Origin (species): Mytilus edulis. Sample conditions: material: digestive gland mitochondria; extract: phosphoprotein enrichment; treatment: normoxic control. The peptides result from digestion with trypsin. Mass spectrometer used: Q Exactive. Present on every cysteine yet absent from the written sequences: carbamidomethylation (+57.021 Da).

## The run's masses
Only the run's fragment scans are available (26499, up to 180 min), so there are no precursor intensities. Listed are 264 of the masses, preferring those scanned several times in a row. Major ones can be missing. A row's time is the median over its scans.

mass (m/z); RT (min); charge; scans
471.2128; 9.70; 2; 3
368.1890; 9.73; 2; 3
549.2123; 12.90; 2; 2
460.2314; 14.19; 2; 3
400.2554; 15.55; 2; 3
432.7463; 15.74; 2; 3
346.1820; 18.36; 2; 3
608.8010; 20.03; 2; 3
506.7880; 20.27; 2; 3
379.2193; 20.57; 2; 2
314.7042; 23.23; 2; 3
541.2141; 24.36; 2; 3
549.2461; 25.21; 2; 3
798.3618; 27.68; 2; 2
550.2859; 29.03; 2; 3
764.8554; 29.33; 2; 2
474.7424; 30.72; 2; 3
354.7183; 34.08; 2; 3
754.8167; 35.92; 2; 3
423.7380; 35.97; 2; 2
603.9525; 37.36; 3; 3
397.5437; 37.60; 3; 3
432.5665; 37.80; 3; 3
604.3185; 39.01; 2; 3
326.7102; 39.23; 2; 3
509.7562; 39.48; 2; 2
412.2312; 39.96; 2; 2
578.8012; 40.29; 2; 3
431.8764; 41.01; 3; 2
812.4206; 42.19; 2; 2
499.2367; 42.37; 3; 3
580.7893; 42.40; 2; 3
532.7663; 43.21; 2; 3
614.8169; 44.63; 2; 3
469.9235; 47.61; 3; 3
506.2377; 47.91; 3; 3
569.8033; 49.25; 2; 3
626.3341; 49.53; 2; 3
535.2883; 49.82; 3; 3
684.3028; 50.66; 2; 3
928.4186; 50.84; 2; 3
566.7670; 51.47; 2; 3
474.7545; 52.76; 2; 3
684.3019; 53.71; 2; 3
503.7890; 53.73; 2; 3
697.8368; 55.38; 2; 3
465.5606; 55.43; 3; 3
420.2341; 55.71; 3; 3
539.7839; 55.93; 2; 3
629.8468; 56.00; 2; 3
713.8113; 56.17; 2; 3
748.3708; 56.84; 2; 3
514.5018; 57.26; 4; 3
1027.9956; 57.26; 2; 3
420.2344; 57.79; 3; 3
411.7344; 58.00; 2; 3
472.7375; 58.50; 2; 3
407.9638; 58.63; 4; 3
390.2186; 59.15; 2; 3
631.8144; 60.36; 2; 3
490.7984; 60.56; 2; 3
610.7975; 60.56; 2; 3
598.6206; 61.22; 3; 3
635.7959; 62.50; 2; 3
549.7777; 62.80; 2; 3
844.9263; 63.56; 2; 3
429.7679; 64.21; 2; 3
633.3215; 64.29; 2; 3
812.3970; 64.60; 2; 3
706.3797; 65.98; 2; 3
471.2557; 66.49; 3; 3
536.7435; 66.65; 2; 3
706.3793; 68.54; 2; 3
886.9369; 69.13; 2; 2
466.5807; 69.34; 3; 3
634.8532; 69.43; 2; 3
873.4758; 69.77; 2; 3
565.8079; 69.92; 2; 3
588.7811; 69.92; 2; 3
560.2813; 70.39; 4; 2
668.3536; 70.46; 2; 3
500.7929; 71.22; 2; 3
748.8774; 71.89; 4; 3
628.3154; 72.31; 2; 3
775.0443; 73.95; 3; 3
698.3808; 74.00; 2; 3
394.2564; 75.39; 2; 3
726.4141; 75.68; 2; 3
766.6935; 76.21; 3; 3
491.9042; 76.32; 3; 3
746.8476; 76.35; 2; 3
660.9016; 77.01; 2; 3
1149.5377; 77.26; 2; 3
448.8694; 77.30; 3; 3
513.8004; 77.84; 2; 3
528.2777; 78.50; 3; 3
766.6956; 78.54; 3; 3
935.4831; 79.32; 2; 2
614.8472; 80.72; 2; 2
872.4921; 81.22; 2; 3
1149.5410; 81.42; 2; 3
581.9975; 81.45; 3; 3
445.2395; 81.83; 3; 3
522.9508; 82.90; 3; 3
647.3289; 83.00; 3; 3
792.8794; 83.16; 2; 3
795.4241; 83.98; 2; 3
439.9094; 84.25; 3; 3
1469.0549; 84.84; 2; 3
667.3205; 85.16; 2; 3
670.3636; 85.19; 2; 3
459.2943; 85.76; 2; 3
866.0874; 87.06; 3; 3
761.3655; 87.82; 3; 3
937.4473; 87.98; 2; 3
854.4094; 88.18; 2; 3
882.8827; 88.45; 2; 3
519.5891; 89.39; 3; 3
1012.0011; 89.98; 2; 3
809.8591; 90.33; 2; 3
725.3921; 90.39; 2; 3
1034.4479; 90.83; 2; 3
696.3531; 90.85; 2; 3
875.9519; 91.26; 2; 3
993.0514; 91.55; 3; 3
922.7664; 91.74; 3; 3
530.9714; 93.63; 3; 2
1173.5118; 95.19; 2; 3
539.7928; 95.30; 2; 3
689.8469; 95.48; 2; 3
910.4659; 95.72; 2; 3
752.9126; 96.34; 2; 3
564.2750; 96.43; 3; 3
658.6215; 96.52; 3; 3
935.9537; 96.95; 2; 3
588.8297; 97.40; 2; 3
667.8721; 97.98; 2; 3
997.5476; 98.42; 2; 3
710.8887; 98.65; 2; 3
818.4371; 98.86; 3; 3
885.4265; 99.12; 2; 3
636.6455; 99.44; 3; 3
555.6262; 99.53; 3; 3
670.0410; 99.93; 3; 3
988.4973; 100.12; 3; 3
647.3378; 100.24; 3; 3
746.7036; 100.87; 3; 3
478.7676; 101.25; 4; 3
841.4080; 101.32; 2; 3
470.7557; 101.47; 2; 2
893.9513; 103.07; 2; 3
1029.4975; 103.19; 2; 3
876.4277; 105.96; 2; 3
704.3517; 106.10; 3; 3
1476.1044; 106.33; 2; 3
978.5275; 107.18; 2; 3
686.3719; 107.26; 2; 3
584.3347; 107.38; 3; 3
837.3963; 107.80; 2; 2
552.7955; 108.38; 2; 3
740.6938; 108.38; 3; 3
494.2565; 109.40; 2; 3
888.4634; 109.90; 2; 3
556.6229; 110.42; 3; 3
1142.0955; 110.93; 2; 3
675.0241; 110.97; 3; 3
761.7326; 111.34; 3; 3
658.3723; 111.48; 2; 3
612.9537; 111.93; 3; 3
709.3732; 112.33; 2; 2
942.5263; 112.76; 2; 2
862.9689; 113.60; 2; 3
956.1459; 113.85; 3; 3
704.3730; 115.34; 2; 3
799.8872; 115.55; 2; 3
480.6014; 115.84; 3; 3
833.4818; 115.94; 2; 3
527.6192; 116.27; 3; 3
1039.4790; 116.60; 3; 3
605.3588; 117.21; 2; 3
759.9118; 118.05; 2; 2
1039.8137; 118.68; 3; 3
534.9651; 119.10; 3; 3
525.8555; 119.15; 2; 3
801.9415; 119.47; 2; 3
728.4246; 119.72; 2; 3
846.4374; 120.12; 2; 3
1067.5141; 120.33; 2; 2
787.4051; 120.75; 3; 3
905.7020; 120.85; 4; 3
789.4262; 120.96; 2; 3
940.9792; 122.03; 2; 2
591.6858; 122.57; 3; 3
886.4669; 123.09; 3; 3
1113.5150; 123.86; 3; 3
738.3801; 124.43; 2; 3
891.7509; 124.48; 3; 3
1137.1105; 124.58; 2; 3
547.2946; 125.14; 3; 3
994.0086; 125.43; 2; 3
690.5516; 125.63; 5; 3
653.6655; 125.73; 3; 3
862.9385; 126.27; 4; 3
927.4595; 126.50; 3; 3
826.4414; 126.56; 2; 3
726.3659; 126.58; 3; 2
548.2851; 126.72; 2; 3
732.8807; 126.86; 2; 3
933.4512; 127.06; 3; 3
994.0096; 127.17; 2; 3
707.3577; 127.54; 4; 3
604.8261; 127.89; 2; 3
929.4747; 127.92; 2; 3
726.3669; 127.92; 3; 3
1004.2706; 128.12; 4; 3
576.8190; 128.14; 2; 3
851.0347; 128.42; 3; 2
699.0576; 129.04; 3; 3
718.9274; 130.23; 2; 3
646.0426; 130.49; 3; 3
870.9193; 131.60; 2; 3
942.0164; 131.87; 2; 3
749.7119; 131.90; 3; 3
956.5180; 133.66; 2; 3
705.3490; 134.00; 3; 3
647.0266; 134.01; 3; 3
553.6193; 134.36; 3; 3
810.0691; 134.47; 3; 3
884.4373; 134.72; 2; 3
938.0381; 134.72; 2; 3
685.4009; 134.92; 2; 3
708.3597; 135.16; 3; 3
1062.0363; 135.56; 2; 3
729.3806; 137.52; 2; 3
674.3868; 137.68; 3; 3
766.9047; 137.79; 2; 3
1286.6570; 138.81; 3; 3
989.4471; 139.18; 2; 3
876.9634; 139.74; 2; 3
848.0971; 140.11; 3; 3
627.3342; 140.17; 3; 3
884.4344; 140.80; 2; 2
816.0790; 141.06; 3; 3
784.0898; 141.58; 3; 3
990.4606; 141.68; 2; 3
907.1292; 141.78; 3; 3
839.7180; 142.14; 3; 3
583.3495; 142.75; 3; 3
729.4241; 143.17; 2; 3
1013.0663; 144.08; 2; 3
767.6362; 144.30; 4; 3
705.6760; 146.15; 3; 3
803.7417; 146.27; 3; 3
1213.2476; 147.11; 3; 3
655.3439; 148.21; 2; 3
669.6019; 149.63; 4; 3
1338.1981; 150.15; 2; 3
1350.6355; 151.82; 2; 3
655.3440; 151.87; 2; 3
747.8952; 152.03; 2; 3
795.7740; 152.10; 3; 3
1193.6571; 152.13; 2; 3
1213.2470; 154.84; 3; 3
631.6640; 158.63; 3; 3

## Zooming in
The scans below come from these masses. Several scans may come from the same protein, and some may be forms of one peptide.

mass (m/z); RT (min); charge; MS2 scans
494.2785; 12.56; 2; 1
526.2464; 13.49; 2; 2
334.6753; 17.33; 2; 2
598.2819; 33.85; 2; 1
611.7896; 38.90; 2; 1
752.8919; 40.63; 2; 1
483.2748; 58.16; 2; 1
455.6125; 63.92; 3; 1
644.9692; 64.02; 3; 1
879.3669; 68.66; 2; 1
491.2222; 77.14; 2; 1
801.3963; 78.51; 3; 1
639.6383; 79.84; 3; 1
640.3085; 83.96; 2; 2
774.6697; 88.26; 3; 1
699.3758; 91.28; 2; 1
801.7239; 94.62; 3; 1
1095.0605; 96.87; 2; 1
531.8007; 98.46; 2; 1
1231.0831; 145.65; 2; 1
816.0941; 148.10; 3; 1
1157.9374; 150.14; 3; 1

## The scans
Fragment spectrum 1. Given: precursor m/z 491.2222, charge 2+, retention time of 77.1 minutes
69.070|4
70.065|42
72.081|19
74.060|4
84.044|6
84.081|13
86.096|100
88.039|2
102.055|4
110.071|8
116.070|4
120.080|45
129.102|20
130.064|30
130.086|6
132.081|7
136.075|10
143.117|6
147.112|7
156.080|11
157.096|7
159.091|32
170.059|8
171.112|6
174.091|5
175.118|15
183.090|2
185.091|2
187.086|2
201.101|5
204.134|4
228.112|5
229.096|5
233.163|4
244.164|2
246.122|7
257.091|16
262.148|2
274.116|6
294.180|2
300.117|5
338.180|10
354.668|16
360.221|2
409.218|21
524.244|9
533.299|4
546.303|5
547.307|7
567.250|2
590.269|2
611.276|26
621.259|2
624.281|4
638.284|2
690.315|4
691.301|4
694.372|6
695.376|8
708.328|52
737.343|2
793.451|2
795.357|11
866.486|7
Identified fragments:
175.118 y1+
262.148 y2+
409.218 y3+
524.244 y4+
611.276 y5+
708.328 y6+
354.668 y6++
795.357 y7+
274.116 b2+
690.315 y6-H2O+
691.301 y6-NH3+
246.122 a2+
157.096 internal-SP-CO
185.091 internal-SP
300.117 internal-PSD
70.065 imm P
88.039 imm D
120.080 imm F
159.091 imm W
Candidates:
1) WSPSDFSR (0.99)
Protein: Kynurenine/alpha-aminoadipate aminotransferase, mitochondrial (MEDL_25957, A0A8S3RZ12)

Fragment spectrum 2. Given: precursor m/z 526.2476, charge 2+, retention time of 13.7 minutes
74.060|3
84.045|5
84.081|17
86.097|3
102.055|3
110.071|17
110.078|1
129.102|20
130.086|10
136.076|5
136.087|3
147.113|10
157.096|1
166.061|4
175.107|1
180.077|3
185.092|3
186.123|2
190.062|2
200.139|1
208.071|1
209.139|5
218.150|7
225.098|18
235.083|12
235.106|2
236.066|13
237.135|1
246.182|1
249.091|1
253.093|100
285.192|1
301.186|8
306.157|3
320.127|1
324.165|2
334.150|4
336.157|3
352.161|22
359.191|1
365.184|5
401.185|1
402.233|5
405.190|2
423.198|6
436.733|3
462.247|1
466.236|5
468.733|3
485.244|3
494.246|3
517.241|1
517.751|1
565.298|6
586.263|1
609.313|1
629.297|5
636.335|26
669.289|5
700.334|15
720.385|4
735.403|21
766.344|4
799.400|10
Identified fragments:
147.113 y1+
218.150 y2+
365.184 y3+
466.236 y4+
629.297 y5+
700.334 y6+
799.400 y7+
468.733 y8++
253.093 b2+
352.161 b3+
423.198 b4+
586.263 b5+
129.102 y1-H2O+
130.086 y1-NH3+
200.139 y2-H2O+
301.186 y3-CH4SO+
402.233 y4-CH4SO+
565.298 y5-CH4SO+
636.335 y6-CH4SO+
735.403 y7-CH4SO+
436.733 y8-CH4SO++
235.083 b2-H2O+
334.150 b3-H2O+
405.190 b4-H2O+
225.098 a2+
324.165 a3+
494.246 precursor-CH4SO++
517.241 precursor-H2O++
209.139 internal-HV-CO
235.106 internal-AY
237.135 internal-HV
249.091 internal-TM[Oxidation]
320.127 internal-TM[Oxidation]A
336.157 internal-AYT
74.060 imm T
84.081 imm K-NH3
110.071 imm H
136.076 imm Y
Candidates:
1) DHVAYTM[Oxidation]AK (0.99)
Protein: Hydroxysteroid dehydrogenase-like protein 2 (MEDL_53305, A0A8S3U654)

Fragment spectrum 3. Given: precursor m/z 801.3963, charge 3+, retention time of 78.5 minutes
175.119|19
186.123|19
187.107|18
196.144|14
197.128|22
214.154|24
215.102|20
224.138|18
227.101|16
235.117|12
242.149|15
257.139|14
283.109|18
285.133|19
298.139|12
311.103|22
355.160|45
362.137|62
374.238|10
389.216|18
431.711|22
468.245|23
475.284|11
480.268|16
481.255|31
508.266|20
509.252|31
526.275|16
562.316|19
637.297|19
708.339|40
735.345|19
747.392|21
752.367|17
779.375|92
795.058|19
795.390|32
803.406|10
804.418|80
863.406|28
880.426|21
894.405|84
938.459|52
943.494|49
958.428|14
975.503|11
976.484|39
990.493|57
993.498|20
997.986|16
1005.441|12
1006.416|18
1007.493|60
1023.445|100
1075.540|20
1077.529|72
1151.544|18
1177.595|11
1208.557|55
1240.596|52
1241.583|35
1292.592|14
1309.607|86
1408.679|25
Identified fragments:
175.119 y1+
637.297 y5+
708.339 y6+
779.375 y7+
894.405 y8+
1023.445 y9+
1151.544 y10+
1208.557 y11+
1309.607 y12+
1408.679 y13+
938.459 y17++
242.149 b2+
389.216 b3+
526.275 b4+
752.367 b6+
880.426 b7+
1005.441 y9-H2O+
1006.416 y9-NH3+
1292.592 y12-NH3+
997.986 y18-H2O++
224.138 b2-H2O+
508.266 b4-H2O+
509.252 b4-NH3+
735.345 b6-NH3+
863.406 b7-NH3+
431.711 b7-H2O++
975.503 b8-H2O+
976.484 b8-NH3+
214.154 a2+
795.058 precursor-H2O+++
795.390 precursor-NH3+++
186.123 internal-GK
227.101 internal-PE
235.117 internal-HP
257.139 internal-FH-CO
285.133 internal-FH
355.160 internal-PEQ
468.245 internal-PEQL
Candidates:
1) QLFHPEQLVTGKEDAANNYAR isolated at M+1 (0.90)
Protein: Tubulin alpha chain (MEDL_40652, A0A8S3TAK1)
Probable second peptide in the scan: DVM[Oxidation]YSWGGQSTNIK/2 at m/z 801.36, with b2+ 215.102, b3+ 362.137, y3+ 374.238, y4+ 475.284, y5+ 562.316, y7+ 747.392, y8+ 804.418, y9+ 990.493, y10+ 1077.529, y11+ 1240.596

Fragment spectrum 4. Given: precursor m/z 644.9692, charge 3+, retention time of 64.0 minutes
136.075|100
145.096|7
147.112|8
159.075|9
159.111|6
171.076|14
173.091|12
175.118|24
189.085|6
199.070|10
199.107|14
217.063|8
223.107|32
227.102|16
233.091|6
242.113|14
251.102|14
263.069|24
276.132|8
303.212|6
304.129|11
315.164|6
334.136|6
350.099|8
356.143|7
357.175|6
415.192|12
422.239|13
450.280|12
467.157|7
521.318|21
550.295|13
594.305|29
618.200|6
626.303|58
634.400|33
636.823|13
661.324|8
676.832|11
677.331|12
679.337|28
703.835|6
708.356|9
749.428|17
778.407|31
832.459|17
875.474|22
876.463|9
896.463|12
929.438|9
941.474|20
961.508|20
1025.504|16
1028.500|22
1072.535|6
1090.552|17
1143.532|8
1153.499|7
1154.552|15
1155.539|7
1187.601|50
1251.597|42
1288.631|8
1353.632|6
Identified fragments:
175.118 y1+
303.212 y2+
450.280 y3+
521.318 y4+
634.400 y5+
749.428 y6+
896.463 y7+
1025.504 y8+
1154.552 y9+
1251.597 y10+
626.303 y10++
676.832 y11++
159.075 b2+
832.459 y7-CH4SO+
961.508 y8-CH4SO+
1090.552 y9-CH4SO+
1187.601 y10-CH4SO+
594.305 y10-CH4SO++
703.835 y12-NH3++
304.129 b3-H2O+
356.143 internal-PEE
618.200 internal-PEEM[Oxidation]D
136.075 imm Y
677.331 y11++ isotope
Candidates:
1) ASYSTATPEEM[Oxidation]DLAFKR (0.99)
Protein: Kynurenine/alpha-aminoadipate aminotransferase, mitochondrial (MEDL_25957, A0A8S3RZ12)

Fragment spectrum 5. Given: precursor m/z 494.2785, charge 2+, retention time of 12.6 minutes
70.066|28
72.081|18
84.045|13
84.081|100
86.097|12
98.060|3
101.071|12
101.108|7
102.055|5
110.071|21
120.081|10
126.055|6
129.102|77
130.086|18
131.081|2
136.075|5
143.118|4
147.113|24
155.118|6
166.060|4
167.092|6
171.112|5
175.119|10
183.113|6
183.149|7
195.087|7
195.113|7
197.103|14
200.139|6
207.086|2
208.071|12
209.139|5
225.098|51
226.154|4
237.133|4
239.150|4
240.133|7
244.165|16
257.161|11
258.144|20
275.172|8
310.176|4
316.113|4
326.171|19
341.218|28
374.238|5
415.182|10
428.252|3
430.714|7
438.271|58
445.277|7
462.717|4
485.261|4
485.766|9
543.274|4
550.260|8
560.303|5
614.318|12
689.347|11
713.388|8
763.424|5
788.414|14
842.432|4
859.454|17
Identified fragments:
147.113 y1+
275.172 y2+
374.238 y3+
445.277 y4+
560.303 y5+
689.347 y6+
788.414 y7+
859.454 y8+
200.139 b2+
428.252 b4+
543.274 b5+
614.318 b6+
713.388 b7+
129.102 y1-H2O+
130.086 y1-NH3+
257.161 y2-H2O+
258.144 y2-NH3+
842.432 y8-NH3+
183.113 b2-NH3+
101.108 a1+
485.766 precursor-NH3++
316.113 internal-EDA
415.182 internal-AVED
72.081 imm V
84.045 imm E-H2O
84.081 imm K-NH3
101.071 imm Q
102.055 imm E
Candidates:
1) KAVEDAVQK (0.99)
Protein: Hydroxysteroid dehydrogenase-like protein 2 (MEDL_53305, A0A8S3U654)

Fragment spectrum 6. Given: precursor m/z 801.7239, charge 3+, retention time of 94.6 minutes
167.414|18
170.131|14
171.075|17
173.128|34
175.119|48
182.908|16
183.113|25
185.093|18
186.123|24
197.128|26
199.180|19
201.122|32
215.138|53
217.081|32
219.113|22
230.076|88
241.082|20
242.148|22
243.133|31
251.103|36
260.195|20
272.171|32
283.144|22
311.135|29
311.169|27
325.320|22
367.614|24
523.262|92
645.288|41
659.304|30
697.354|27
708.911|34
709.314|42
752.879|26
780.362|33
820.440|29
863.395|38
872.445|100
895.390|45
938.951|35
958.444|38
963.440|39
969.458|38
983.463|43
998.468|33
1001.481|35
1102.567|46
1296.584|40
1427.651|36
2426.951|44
Identified fragments:
175.119 y1+
523.262 y4+
709.314 y6+
780.362 y7+
895.390 y8+
1296.584 y12+
938.951 y17++
243.133 b2+
311.135 y5-NH3++
752.879 y14-H2O++
998.468 y18-H2O++
863.395 b7-H2O+
215.138 a2+
Candidates:
1) ELFHPEQLISGKEDAAN[Deamidated]NYAR (0.85)
Protein: TUBA (MEDL_33613, A0A8S3SH29)

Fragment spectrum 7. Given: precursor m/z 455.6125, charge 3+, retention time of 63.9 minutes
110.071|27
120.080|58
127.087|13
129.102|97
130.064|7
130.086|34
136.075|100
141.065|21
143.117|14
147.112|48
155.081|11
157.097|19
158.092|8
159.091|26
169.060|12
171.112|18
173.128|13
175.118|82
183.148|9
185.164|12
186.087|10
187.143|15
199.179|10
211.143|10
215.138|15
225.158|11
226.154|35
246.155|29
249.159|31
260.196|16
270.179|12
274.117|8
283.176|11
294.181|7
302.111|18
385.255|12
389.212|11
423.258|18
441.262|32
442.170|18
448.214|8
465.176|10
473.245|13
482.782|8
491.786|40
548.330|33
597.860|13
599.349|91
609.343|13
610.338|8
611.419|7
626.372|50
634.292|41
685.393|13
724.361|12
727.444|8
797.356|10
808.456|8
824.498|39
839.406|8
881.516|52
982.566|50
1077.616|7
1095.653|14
Identified fragments:
175.118 y1+
389.212 y3+
599.349 y5+
727.444 y6+
824.498 y7+
881.516 y8+
441.262 y8++
982.566 y9+
491.786 y9++
1095.653 y10+
548.330 y10++
597.860 y11++
626.372 y12++
171.112 b2+
270.179 b3+
158.092 y1-NH3+
482.782 y9-H2O++
143.117 a2+
283.176 internal-GPK
Candidates:
1) IGVLTGPKPIVDR (0.99)
Protein: Kynurenine/alpha-aminoadipate aminotransferase, mitochondrial (MEDL_25957, A0A8S3RZ12)

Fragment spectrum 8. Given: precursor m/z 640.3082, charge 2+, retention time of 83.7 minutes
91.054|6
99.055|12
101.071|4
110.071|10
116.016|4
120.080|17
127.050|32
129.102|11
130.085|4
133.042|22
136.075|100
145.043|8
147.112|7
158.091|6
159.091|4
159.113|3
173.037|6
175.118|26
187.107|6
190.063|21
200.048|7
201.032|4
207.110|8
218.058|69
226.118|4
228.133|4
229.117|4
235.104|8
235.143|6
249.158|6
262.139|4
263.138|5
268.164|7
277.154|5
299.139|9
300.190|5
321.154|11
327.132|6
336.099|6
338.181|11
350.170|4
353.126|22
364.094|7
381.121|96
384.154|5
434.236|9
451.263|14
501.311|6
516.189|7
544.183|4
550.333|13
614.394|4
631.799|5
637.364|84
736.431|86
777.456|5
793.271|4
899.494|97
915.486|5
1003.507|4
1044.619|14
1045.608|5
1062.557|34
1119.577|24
Identified fragments:
175.118 y1+
338.181 y2+
451.263 y3+
550.333 y4+
637.364 y5+
736.431 y6+
899.494 y7+
1062.557 y8+
1119.577 y9+
218.058 b2+
381.121 b3+
544.183 b4+
158.091 y1-NH3+
321.154 y2-NH3+
434.236 y3-NH3+
200.048 b2-H2O+
133.042 a1+
190.063 a2+
353.126 a3+
516.189 a4+
631.799 precursor-NH3++
159.113 internal-VS-CO
187.107 internal-VS
235.143 internal-YV-CO
249.158 internal-LY-CO
263.138 internal-YV
277.154 internal-LY
299.139 internal-YY-CO
300.190 internal-SVL
327.132 internal-YY
350.170 internal-YVS
384.154 internal-GYY
136.075 imm Y
Candidates:
1) CGYYVSVLYR (0.99)
Protein: Mytilin-B (P81613)

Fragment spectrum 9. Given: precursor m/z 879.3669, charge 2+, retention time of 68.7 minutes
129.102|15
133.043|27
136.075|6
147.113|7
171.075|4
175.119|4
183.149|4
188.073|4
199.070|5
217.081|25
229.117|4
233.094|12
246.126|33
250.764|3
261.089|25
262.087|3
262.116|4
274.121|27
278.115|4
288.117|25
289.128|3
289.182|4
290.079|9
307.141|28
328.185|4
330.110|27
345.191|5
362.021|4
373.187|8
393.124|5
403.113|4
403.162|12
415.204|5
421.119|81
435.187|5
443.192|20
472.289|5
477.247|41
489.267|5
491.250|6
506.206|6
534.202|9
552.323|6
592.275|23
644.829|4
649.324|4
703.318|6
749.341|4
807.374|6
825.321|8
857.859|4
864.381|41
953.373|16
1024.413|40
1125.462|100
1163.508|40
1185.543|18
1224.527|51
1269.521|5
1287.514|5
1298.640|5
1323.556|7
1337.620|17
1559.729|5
Identified fragments:
147.113 y1+
307.141 y2+
477.247 y4+
592.275 y5+
807.374 y7+
864.381 y8+
1024.413 y9+
1125.462 y10+
1224.527 y11+
1337.620 y12+
261.089 b2+
421.119 b3+
534.202 b4+
129.102 y1-H2O+
403.113 b3-H2O+
233.094 a2+
393.124 a3+
506.206 a4+
246.126 internal-CL-CO
274.121 internal-CL
290.079 internal-EC
373.187 internal-CLV
403.162 internal-ECL
133.043 imm C(cam)
Candidates:
1) MECLVTCGSQDGLCK (0.99)
Protein: Kynurenine/alpha-aminoadipate aminotransferase, mitochondrial (MEDL_25957, A0A8S3RZ12)

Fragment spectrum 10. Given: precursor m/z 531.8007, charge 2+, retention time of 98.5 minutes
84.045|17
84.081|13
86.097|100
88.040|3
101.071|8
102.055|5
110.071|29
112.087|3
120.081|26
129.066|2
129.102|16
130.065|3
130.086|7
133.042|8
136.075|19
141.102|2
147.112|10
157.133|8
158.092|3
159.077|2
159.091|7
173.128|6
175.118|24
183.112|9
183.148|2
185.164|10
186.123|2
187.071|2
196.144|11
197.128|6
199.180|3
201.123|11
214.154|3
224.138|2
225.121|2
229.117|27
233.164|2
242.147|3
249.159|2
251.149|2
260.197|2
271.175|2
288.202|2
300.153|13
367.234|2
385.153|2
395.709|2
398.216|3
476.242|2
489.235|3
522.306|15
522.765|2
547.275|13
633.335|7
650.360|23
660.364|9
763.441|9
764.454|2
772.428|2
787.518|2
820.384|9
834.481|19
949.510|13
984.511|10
Identified fragments:
175.118 y1+
288.202 y2+
522.306 y4+
650.360 y5+
763.441 y6+
834.481 y7+
949.510 y8+
229.117 b2+
300.153 b3+
158.092 y1-NH3+
271.175 y2-NH3+
633.335 y5-NH3+
201.123 a2+
159.077 internal-DA-CO
187.071 internal-DA
214.154 internal-LQ-CO
242.147 internal-LQ
84.045 imm Q-NH3
86.097 imm L/I
88.040 imm D
101.071 imm Q
112.087 imm R-NH3
120.081 imm F
Candidates:
1) LDALQSFIR (0.99)
Protein: CADPS (MEDL_29974, A0A8S3S7D8)

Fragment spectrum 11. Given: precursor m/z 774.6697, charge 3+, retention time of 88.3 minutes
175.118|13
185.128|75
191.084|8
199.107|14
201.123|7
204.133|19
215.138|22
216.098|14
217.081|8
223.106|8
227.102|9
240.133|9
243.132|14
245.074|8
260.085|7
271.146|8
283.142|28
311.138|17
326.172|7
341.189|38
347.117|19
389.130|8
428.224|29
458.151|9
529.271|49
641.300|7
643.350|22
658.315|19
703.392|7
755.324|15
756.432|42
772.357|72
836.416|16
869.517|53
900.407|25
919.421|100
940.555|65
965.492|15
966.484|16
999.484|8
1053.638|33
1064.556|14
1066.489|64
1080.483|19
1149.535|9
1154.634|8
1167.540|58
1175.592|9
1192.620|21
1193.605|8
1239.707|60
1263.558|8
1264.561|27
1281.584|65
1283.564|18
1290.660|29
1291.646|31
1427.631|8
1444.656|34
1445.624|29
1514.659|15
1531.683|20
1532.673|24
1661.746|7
Identified fragments:
204.133 y2+
341.189 y3+
428.224 y4+
529.271 y5+
658.315 y6+
772.357 y7+
919.421 y8+
1066.489 y9+
1167.540 y10+
1281.584 y11+
641.300 y11++
1444.656 y12+
1531.683 y13+
185.128 b2+
755.324 y7-NH3+
1149.535 y10-H2O+
1263.558 y11-H2O+
1264.561 y11-NH3+
1427.631 y12-NH3+
1514.659 y13-NH3+
216.098 internal-NT
217.081 internal-ES
245.074 internal-DE
260.085 internal-SGD
347.117 internal-SSGD
389.130 internal-SGDE
Candidates:
1) AIMSSGDESYNTFFNETSHGK (0.99)
Protein: TUBA (MEDL_33613, A0A8S3SH29)

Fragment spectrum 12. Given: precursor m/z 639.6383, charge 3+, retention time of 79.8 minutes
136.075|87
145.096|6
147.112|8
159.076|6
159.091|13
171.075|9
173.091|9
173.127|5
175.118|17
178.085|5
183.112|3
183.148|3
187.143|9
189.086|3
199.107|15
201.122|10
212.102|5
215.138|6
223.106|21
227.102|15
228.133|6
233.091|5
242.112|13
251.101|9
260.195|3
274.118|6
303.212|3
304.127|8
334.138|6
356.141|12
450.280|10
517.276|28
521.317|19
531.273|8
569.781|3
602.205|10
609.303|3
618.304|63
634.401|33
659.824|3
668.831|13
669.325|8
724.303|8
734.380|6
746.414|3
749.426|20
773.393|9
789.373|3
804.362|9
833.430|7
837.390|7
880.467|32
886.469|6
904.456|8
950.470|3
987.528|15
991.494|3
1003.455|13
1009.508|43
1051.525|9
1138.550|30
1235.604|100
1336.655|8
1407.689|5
Against scan 4, the neutral mass is about 15.99 Da lighter. The peaks in common include scan 4's b2+, y1+, y2+, y3+, y4+, y5+ and y6+. Moved by the same mass, divided by the ion's charge: that scan's y7+ to 880.467, y8+ to 1009.508, y9+ to 1138.550, y10+ to 1235.604, y10++ to 618.304.
Identified fragments:
175.118 y1+
303.212 y2+
450.280 y3+
521.317 y4+
634.401 y5+
749.426 y6+
880.467 y7+
1009.508 y8+
1138.550 y9+
569.781 y9++
1235.604 y10+
618.304 y10++
1336.655 y11+
668.831 y11++
1407.689 y12+
159.076 b2+
991.494 y8-H2O+
609.303 y10-H2O++
659.824 y11-H2O++
304.127 b3-H2O+
145.096 internal-TA-CO
171.075 internal-ST-H2O
173.091 internal-TA
189.086 internal-ST
199.107 internal-TP
223.106 internal-SY-CO
227.102 internal-PE
233.091 internal-SY-H2O
251.101 internal-SY
356.141 internal-PEE
602.205 internal-PEEMD
136.075 imm Y
Candidates:
1) ASYSTATPEEMDLAFKR (0.99)
Protein: Kynurenine/alpha-aminoadipate aminotransferase, mitochondrial (MEDL_25957, A0A8S3RZ12)

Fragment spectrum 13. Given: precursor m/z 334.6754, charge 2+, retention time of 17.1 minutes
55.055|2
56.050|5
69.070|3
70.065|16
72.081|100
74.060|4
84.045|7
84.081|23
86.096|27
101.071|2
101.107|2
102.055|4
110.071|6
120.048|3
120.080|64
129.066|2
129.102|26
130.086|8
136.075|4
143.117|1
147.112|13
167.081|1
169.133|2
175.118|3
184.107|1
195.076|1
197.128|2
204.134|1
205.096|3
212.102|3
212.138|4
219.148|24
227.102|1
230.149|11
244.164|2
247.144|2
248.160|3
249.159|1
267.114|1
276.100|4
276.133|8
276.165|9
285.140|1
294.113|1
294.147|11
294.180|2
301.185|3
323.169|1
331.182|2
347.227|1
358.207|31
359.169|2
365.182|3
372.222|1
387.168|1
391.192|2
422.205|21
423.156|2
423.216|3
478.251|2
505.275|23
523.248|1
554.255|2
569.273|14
Identified fragments: none
Candidates: not identified

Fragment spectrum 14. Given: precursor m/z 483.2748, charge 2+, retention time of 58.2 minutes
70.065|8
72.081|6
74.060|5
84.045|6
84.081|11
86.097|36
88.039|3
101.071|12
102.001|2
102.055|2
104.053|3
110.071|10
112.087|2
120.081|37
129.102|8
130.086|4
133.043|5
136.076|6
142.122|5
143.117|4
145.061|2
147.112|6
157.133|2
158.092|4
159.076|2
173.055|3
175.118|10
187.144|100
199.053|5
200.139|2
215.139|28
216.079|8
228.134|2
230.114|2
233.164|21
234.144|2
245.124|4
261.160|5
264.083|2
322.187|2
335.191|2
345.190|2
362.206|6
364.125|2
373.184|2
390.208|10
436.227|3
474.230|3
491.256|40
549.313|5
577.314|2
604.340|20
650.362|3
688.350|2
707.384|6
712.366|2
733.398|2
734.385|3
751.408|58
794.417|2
Identified fragments:
175.118 y1+
390.208 y4+
491.256 y5+
604.340 y6+
751.408 y7+
215.139 b2+
362.206 b3+
158.092 y1-NH3+
245.124 y2-NH3+
373.184 y4-NH3+
474.230 y5-NH3+
733.398 y7-H2O+
734.385 y7-NH3+
74.060 a1+
187.144 a2+
159.076 internal-TG
230.114 internal-TGA
233.164 internal-IF-CO
261.160 internal-IF
86.097 imm L/I
112.087 imm R-NH3
120.081 imm F
Candidates:
1) TIFITGASR (0.99)
Protein: Hydroxysteroid dehydrogenase-like protein 2 (MEDL_53305, A0A8S3U654)

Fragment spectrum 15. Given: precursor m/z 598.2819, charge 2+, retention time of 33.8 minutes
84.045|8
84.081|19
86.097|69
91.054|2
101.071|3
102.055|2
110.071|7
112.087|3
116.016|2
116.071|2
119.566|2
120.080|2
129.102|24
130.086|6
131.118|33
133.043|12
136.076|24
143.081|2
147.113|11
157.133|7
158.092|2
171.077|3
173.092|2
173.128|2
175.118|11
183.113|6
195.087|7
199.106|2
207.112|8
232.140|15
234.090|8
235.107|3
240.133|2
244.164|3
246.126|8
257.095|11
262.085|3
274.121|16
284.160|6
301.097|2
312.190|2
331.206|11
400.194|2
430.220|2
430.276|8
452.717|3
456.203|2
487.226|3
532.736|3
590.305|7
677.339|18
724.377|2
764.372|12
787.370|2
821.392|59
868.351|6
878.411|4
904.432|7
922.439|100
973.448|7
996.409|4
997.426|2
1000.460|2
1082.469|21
Identified fragments:
175.118 y1+
232.140 y2+
331.206 y3+
430.276 y4+
590.305 y5+
677.339 y6+
764.372 y7+
821.392 y8+
922.439 y9+
1082.469 y10+
274.121 b2+
158.092 y1-NH3+
904.432 y9-H2O+
452.717 y9-H2O++
532.736 y10-H2O++
246.126 a2+
234.090 internal-CT-CO
262.085 internal-CT
86.097 imm L/I
112.087 imm R-NH3
133.043 imm C(cam)
Candidates:
1) ICTGSSCVVGR (0.99)
Protein: TGM1 (MEDL_25319, A0A8S3RWN7)

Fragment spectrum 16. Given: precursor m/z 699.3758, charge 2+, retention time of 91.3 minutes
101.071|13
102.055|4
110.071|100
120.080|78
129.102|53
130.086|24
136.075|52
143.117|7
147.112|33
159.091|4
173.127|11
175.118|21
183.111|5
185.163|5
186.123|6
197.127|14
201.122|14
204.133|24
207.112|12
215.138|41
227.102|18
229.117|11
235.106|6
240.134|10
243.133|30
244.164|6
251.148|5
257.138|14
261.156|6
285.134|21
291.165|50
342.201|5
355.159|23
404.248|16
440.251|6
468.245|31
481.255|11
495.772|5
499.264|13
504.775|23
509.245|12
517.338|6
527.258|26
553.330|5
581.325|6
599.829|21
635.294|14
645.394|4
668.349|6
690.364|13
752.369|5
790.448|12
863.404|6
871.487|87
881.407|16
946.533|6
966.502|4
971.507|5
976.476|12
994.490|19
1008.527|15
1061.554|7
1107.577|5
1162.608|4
Identified fragments:
147.112 y1+
204.133 y2+
291.165 y3+
404.248 y4+
645.394 y6+
871.487 y8+
504.775 y9++
243.133 b2+
527.258 b4+
881.407 b7+
994.490 b8+
1107.577 b9+
129.102 y1-H2O+
130.086 y1-NH3+
186.123 y2-H2O+
495.772 y9-H2O++
509.245 b4-H2O+
863.404 b7-H2O+
976.476 b8-H2O+
102.055 a1+
215.138 a2+
499.264 a4+
966.502 a8+
690.364 precursor-H2O++
173.127 internal-IS-CO
183.111 internal-IS-H2O
201.122 internal-IS
227.102 internal-PE
257.138 internal-FH-CO
261.156 internal-LF
285.134 internal-FH
355.159 internal-PEQ
468.245 internal-PEQL
581.325 internal-PEQLI
101.071 imm Q
110.071 imm H
120.080 imm F
Candidates:
1) ELFHPEQLISGK (0.99)
Protein: TUBA (MEDL_33613, A0A8S3SH29)

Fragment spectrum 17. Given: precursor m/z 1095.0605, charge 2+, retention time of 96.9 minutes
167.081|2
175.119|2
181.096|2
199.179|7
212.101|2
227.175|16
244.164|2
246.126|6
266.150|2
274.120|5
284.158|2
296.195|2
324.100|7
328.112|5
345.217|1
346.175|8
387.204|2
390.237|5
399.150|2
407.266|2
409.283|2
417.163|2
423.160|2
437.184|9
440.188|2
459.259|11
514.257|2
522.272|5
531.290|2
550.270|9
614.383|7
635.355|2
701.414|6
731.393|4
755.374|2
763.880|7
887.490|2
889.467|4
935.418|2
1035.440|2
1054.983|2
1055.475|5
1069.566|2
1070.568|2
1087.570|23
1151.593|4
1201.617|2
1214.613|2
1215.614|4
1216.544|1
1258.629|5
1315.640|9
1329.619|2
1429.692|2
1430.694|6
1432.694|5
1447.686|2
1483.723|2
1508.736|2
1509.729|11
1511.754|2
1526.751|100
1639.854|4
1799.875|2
Identified fragments:
175.119 y1+
531.290 y4+
731.393 y6+
889.467 y8+
1087.570 y10+
1201.617 y11+
1258.629 y12+
1315.640 y13+
1429.692 y14+
1526.751 y15+
763.880 y15++
1639.854 y16+
1799.875 y17+
227.175 b2+
390.237 b3+
550.270 b4+
514.257 y4-NH3+
1069.566 y10-H2O+
1070.568 y10-NH3+
1508.736 y15-H2O+
1509.729 y15-NH3+
755.374 y15-NH3++
199.179 a2+
522.272 a4+
212.101 internal-PN
246.126 internal-CI-CO
274.120 internal-CI
324.100 internal-YC
437.184 internal-LYC
440.188 internal-PNGGN
Candidates:
1) ILYCIPNGGNPTGTSLNLER (0.90)
Protein: Kynurenine/alpha-aminoadipate aminotransferase, mitochondrial (MEDL_25957, A0A8S3RZ12)

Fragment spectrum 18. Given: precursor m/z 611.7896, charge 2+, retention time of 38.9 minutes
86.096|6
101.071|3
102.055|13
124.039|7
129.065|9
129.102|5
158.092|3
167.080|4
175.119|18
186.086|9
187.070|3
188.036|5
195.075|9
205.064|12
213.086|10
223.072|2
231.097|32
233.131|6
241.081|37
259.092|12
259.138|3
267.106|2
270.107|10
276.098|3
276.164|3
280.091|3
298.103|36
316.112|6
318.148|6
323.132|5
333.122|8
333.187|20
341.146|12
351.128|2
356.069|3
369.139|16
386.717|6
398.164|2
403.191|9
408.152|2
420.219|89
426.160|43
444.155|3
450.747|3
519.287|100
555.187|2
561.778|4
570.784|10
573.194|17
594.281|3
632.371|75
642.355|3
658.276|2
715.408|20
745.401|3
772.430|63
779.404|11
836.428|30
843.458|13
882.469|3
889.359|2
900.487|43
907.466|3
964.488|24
Identified fragments:
175.119 y1+
276.164 y2+
333.187 y3+
420.219 y4+
519.287 y5+
632.371 y6+
779.404 y7+
836.428 y8+
907.466 y9+
964.488 y10+
259.092 b2+
316.112 b3+
158.092 y1-NH3+
259.138 y2-NH3+
403.191 y4-NH3+
715.408 y7-CH4SO+
772.430 y8-CH4SO+
900.487 y10-CH4SO+
241.081 b2-H2O+
298.103 b3-H2O+
369.139 b4-H2O+
426.160 b5-H2O+
573.194 b6-H2O+
102.055 a1+
231.097 a2+
101.071 internal-GA-CO
129.065 internal-GA
186.086 internal-GAG
187.070 internal-EG
205.064 internal-GM[Oxidation]
276.098 internal-AGM[Oxidation]
318.148 internal-GM[Oxidation]I
333.122 internal-GAGM[Oxidation]
86.096 imm L/I
Candidates:
1) EEGAGM[Oxidation]IVSGTR (0.99)
Protein: UspA domain-containing protein (MEDL_9929, A0A8S3QIJ9)

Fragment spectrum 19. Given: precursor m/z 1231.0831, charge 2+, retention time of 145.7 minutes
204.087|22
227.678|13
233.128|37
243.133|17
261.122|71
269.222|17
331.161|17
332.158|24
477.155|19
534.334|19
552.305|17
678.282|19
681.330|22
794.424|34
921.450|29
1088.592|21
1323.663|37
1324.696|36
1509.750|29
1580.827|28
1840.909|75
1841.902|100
Identified fragments:
552.305 y4+
794.424 y6+
1323.663 y12+
1509.750 y13+
1580.827 y14+
1840.909 y16+
332.158 internal-APY
1841.902 y16+ isotope
Candidates:
1) YDDGVAPYAWNGSSAILEEYLK (0.90)
Protein: TGM1 (MEDL_25319, A0A8S3RWN7)

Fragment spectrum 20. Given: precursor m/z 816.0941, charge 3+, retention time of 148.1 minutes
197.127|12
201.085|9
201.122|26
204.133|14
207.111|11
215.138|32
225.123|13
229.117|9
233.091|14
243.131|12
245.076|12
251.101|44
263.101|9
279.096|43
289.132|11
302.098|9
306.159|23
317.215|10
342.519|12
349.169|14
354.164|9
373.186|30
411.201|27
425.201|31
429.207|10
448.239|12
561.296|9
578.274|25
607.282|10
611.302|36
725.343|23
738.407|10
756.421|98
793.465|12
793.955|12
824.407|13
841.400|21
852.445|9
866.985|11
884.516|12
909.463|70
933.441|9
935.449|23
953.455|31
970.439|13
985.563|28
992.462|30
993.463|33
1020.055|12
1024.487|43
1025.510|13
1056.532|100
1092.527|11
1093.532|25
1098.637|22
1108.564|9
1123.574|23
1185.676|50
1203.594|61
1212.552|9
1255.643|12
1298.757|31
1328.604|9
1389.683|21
Identified fragments:
204.133 y2+
317.215 y3+
756.421 y7+
884.516 y8+
985.563 y9+
1098.637 y10+
1185.676 y11+
1298.757 y12+
793.465 y15++
866.985 y16++
279.096 b2+
738.407 y7-H2O+
251.101 a2+
302.098 internal-DEG
Candidates:
1) YDEGTFFSSILSLTKPVNELGK isolated at M+1 (0.99)
Protein: CADPS (MEDL_29974, A0A8S3S7D8)

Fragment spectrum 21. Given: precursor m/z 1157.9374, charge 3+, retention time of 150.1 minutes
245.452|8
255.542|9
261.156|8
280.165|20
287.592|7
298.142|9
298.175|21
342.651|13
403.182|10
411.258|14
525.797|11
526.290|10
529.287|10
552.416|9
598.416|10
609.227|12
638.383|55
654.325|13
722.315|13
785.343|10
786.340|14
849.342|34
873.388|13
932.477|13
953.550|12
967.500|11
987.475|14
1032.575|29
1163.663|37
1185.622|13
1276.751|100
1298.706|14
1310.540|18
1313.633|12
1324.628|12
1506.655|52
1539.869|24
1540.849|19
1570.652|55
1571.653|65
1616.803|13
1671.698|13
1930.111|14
Identified fragments:
261.156 y2+
849.342 y6+
1570.652 y12+
1671.698 y13+
638.383 b6+
525.797 b10++
1163.663 b11+
1276.751 b12+
785.343 y6-CH4SO+
1506.655 y12-CH4SO+
1032.575 b10-H2O+
280.165 internal-IPS-H2O
298.175 internal-IPS
411.258 internal-SLIP
526.290 internal-PDISL
722.315 internal-PSTYCI
786.340 y6-CH4SO+ isotope
1571.653 y12+ isotope
Candidates:
1) KPELGIPDISLIPSLILTPSTYCIYM[Oxidation]YDNK isolated at M+1 (0.90)
Protein: Uncharacterized protein (MEDL_15652, A0A8S3QVB3)

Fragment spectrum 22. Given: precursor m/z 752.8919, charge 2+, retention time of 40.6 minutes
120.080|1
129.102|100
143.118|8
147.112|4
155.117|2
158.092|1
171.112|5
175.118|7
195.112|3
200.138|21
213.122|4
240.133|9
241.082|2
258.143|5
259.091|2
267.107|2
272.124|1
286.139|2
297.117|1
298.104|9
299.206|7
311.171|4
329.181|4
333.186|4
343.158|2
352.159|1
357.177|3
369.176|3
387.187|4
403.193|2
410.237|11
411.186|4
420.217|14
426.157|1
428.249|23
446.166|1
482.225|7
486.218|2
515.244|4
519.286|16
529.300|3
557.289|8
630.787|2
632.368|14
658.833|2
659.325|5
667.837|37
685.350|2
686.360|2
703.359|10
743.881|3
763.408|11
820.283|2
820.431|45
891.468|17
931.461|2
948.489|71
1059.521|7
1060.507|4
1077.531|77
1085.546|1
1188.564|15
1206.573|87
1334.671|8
Relative to scan 18, this peptide measures about 282.20 Da heavier. The peaks in common include that scan's y1+, y3+, y4+, y5+ and y6+.
Identified fragments:
175.118 y1+
333.186 y3+
420.217 y4+
519.286 y5+
632.368 y6+
763.408 y7+
820.431 y8+
891.468 y9+
948.489 y10+
1077.531 y11+
1206.573 y12+
1334.671 y13+
667.837 y13++
703.359 y14++
171.112 b2+
299.206 b3+
428.249 b4+
557.289 b5+
685.350 b7+
158.092 y1-NH3+
403.193 y4-NH3+
931.461 y10-NH3+
1059.521 y11-H2O+
1060.507 y11-NH3+
1188.564 y12-H2O+
658.833 y13-H2O++
659.325 y13-NH3++
410.237 b4-H2O+
143.118 a2+
529.300 a5+
743.881 precursor-H2O++
200.138 internal-AK
240.133 internal-KE-H2O
241.082 internal-EE-H2O
258.143 internal-KE
259.091 internal-EE
311.171 internal-AKE-H2O
329.181 internal-AKE
369.176 internal-KEE-H2O
387.187 internal-KEE
Candidates:
1) VAKEEGAGMIVSGTR (0.99)
Protein: UspA domain-containing protein (MEDL_9929, A0A8S3QIJ9)

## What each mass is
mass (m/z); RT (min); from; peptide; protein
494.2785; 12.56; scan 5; KAVEDAVQK; Hydroxysteroid dehydrogenase-like protein 2 (A0A8S3U654)
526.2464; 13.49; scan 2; DHVAYTM[Oxidation]AK; Hydroxysteroid dehydrogenase-like protein 2 (A0A8S3U654)
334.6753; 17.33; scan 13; unknown; -
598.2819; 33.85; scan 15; ICTGSSCVVGR; TGM1 (A0A8S3RWN7)
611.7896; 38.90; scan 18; EEGAGM[Oxidation]IVSGTR; UspA domain-containing protein (A0A8S3QIJ9)
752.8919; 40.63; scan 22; VAKEEGAGMIVSGTR; UspA domain-containing protein (A0A8S3QIJ9)
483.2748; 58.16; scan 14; TIFITGASR; Hydroxysteroid dehydrogenase-like protein 2 (A0A8S3U654)
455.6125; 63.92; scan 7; IGVLTGPKPIVDR; Kynurenine/alpha-aminoadipate aminotransferase, mitochondrial (A0A8S3RZ12)
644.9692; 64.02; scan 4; ASYSTATPEEM[Oxidation]DLAFKR; Kynurenine/alpha-aminoadipate aminotransferase, mitochondrial (A0A8S3RZ12)
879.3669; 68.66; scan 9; MECLVTCGSQDGLCK; Kynurenine/alpha-aminoadipate aminotransferase, mitochondrial (A0A8S3RZ12)
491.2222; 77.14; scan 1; WSPSDFSR; Kynurenine/alpha-aminoadipate aminotransferase, mitochondrial (A0A8S3RZ12)
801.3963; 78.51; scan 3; QLFHPEQLVTGKEDAANNYAR isolated at M+1; Tubulin alpha chain (A0A8S3TAK1)
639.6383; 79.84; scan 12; ASYSTATPEEMDLAFKR; Kynurenine/alpha-aminoadipate aminotransferase, mitochondrial (A0A8S3RZ12)
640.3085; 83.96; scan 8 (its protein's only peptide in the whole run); CGYYVSVLYR; Mytilin-B (P81613) (rests on one peptide)
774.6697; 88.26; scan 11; AIMSSGDESYNTFFNETSHGK; TUBA (A0A8S3SH29)
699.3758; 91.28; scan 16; ELFHPEQLISGK; TUBA (A0A8S3SH29)
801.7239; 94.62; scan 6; ELFHPEQLISGKEDAAN[Deamidated]NYAR; TUBA (A0A8S3SH29)
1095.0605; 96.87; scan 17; ILYCIPNGGNPTGTSLNLER; Kynurenine/alpha-aminoadipate aminotransferase, mitochondrial (A0A8S3RZ12)
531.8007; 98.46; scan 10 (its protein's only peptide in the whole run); LDALQSFIR; CADPS (A0A8S3S7D8) (rests on one peptide)
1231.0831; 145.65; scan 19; YDDGVAPYAWNGSSAILEEYLK; TGM1 (A0A8S3RWN7)
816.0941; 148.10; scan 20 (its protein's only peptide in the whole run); YDEGTFFSSILSLTKPVNELGK isolated at M+1; CADPS (A0A8S3S7D8) (rests on one peptide)
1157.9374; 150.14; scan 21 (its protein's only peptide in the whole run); KPELGIPDISLIPSLILTPSTYCIYM[Oxidation]YDNK isolated at M+1; Uncharacterized protein (A0A8S3QVB3) (rests on one peptide)

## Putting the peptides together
- Scans 1, 4, 7, 9, 12 and 17: 5 peptides of Kynurenine/alpha-aminoadipate aminotransferase, mitochondrial (MEDL_25957, A0A8S3RZ12). These scans cover residues 109-123, 178-185, 193-212, 271-283 and 399-415 of its 428 residues.
- Scans 2, 5 and 14: 3 peptides of Hydroxysteroid dehydrogenase-like protein 2 (MEDL_53305, A0A8S3U654). These scans cover residues 12-20, 83-91 and 176-184 of its 410 residues.
- Scans 6, 11 and 16: 3 peptides of TUBA (MEDL_33613, A0A8S3SH29). These scans cover residues 1043-1063 and 1088-1108 of its 1455 residues.
- Scans 10 and 20: 2 peptides of CADPS (MEDL_29974, A0A8S3S7D8). These scans cover residues 995-1003 and 1124-1145 of its 1273 residues.
- Scans 15 and 19: 2 peptides of TGM1 (MEDL_25319, A0A8S3RWN7). These scans cover residues 109-119 and 250-271 of its 696 residues.
- Scans 18 and 22: 2 peptides of UspA domain-containing protein (MEDL_9929, A0A8S3QIJ9). These scans cover residues 104-118 of its 157 residues.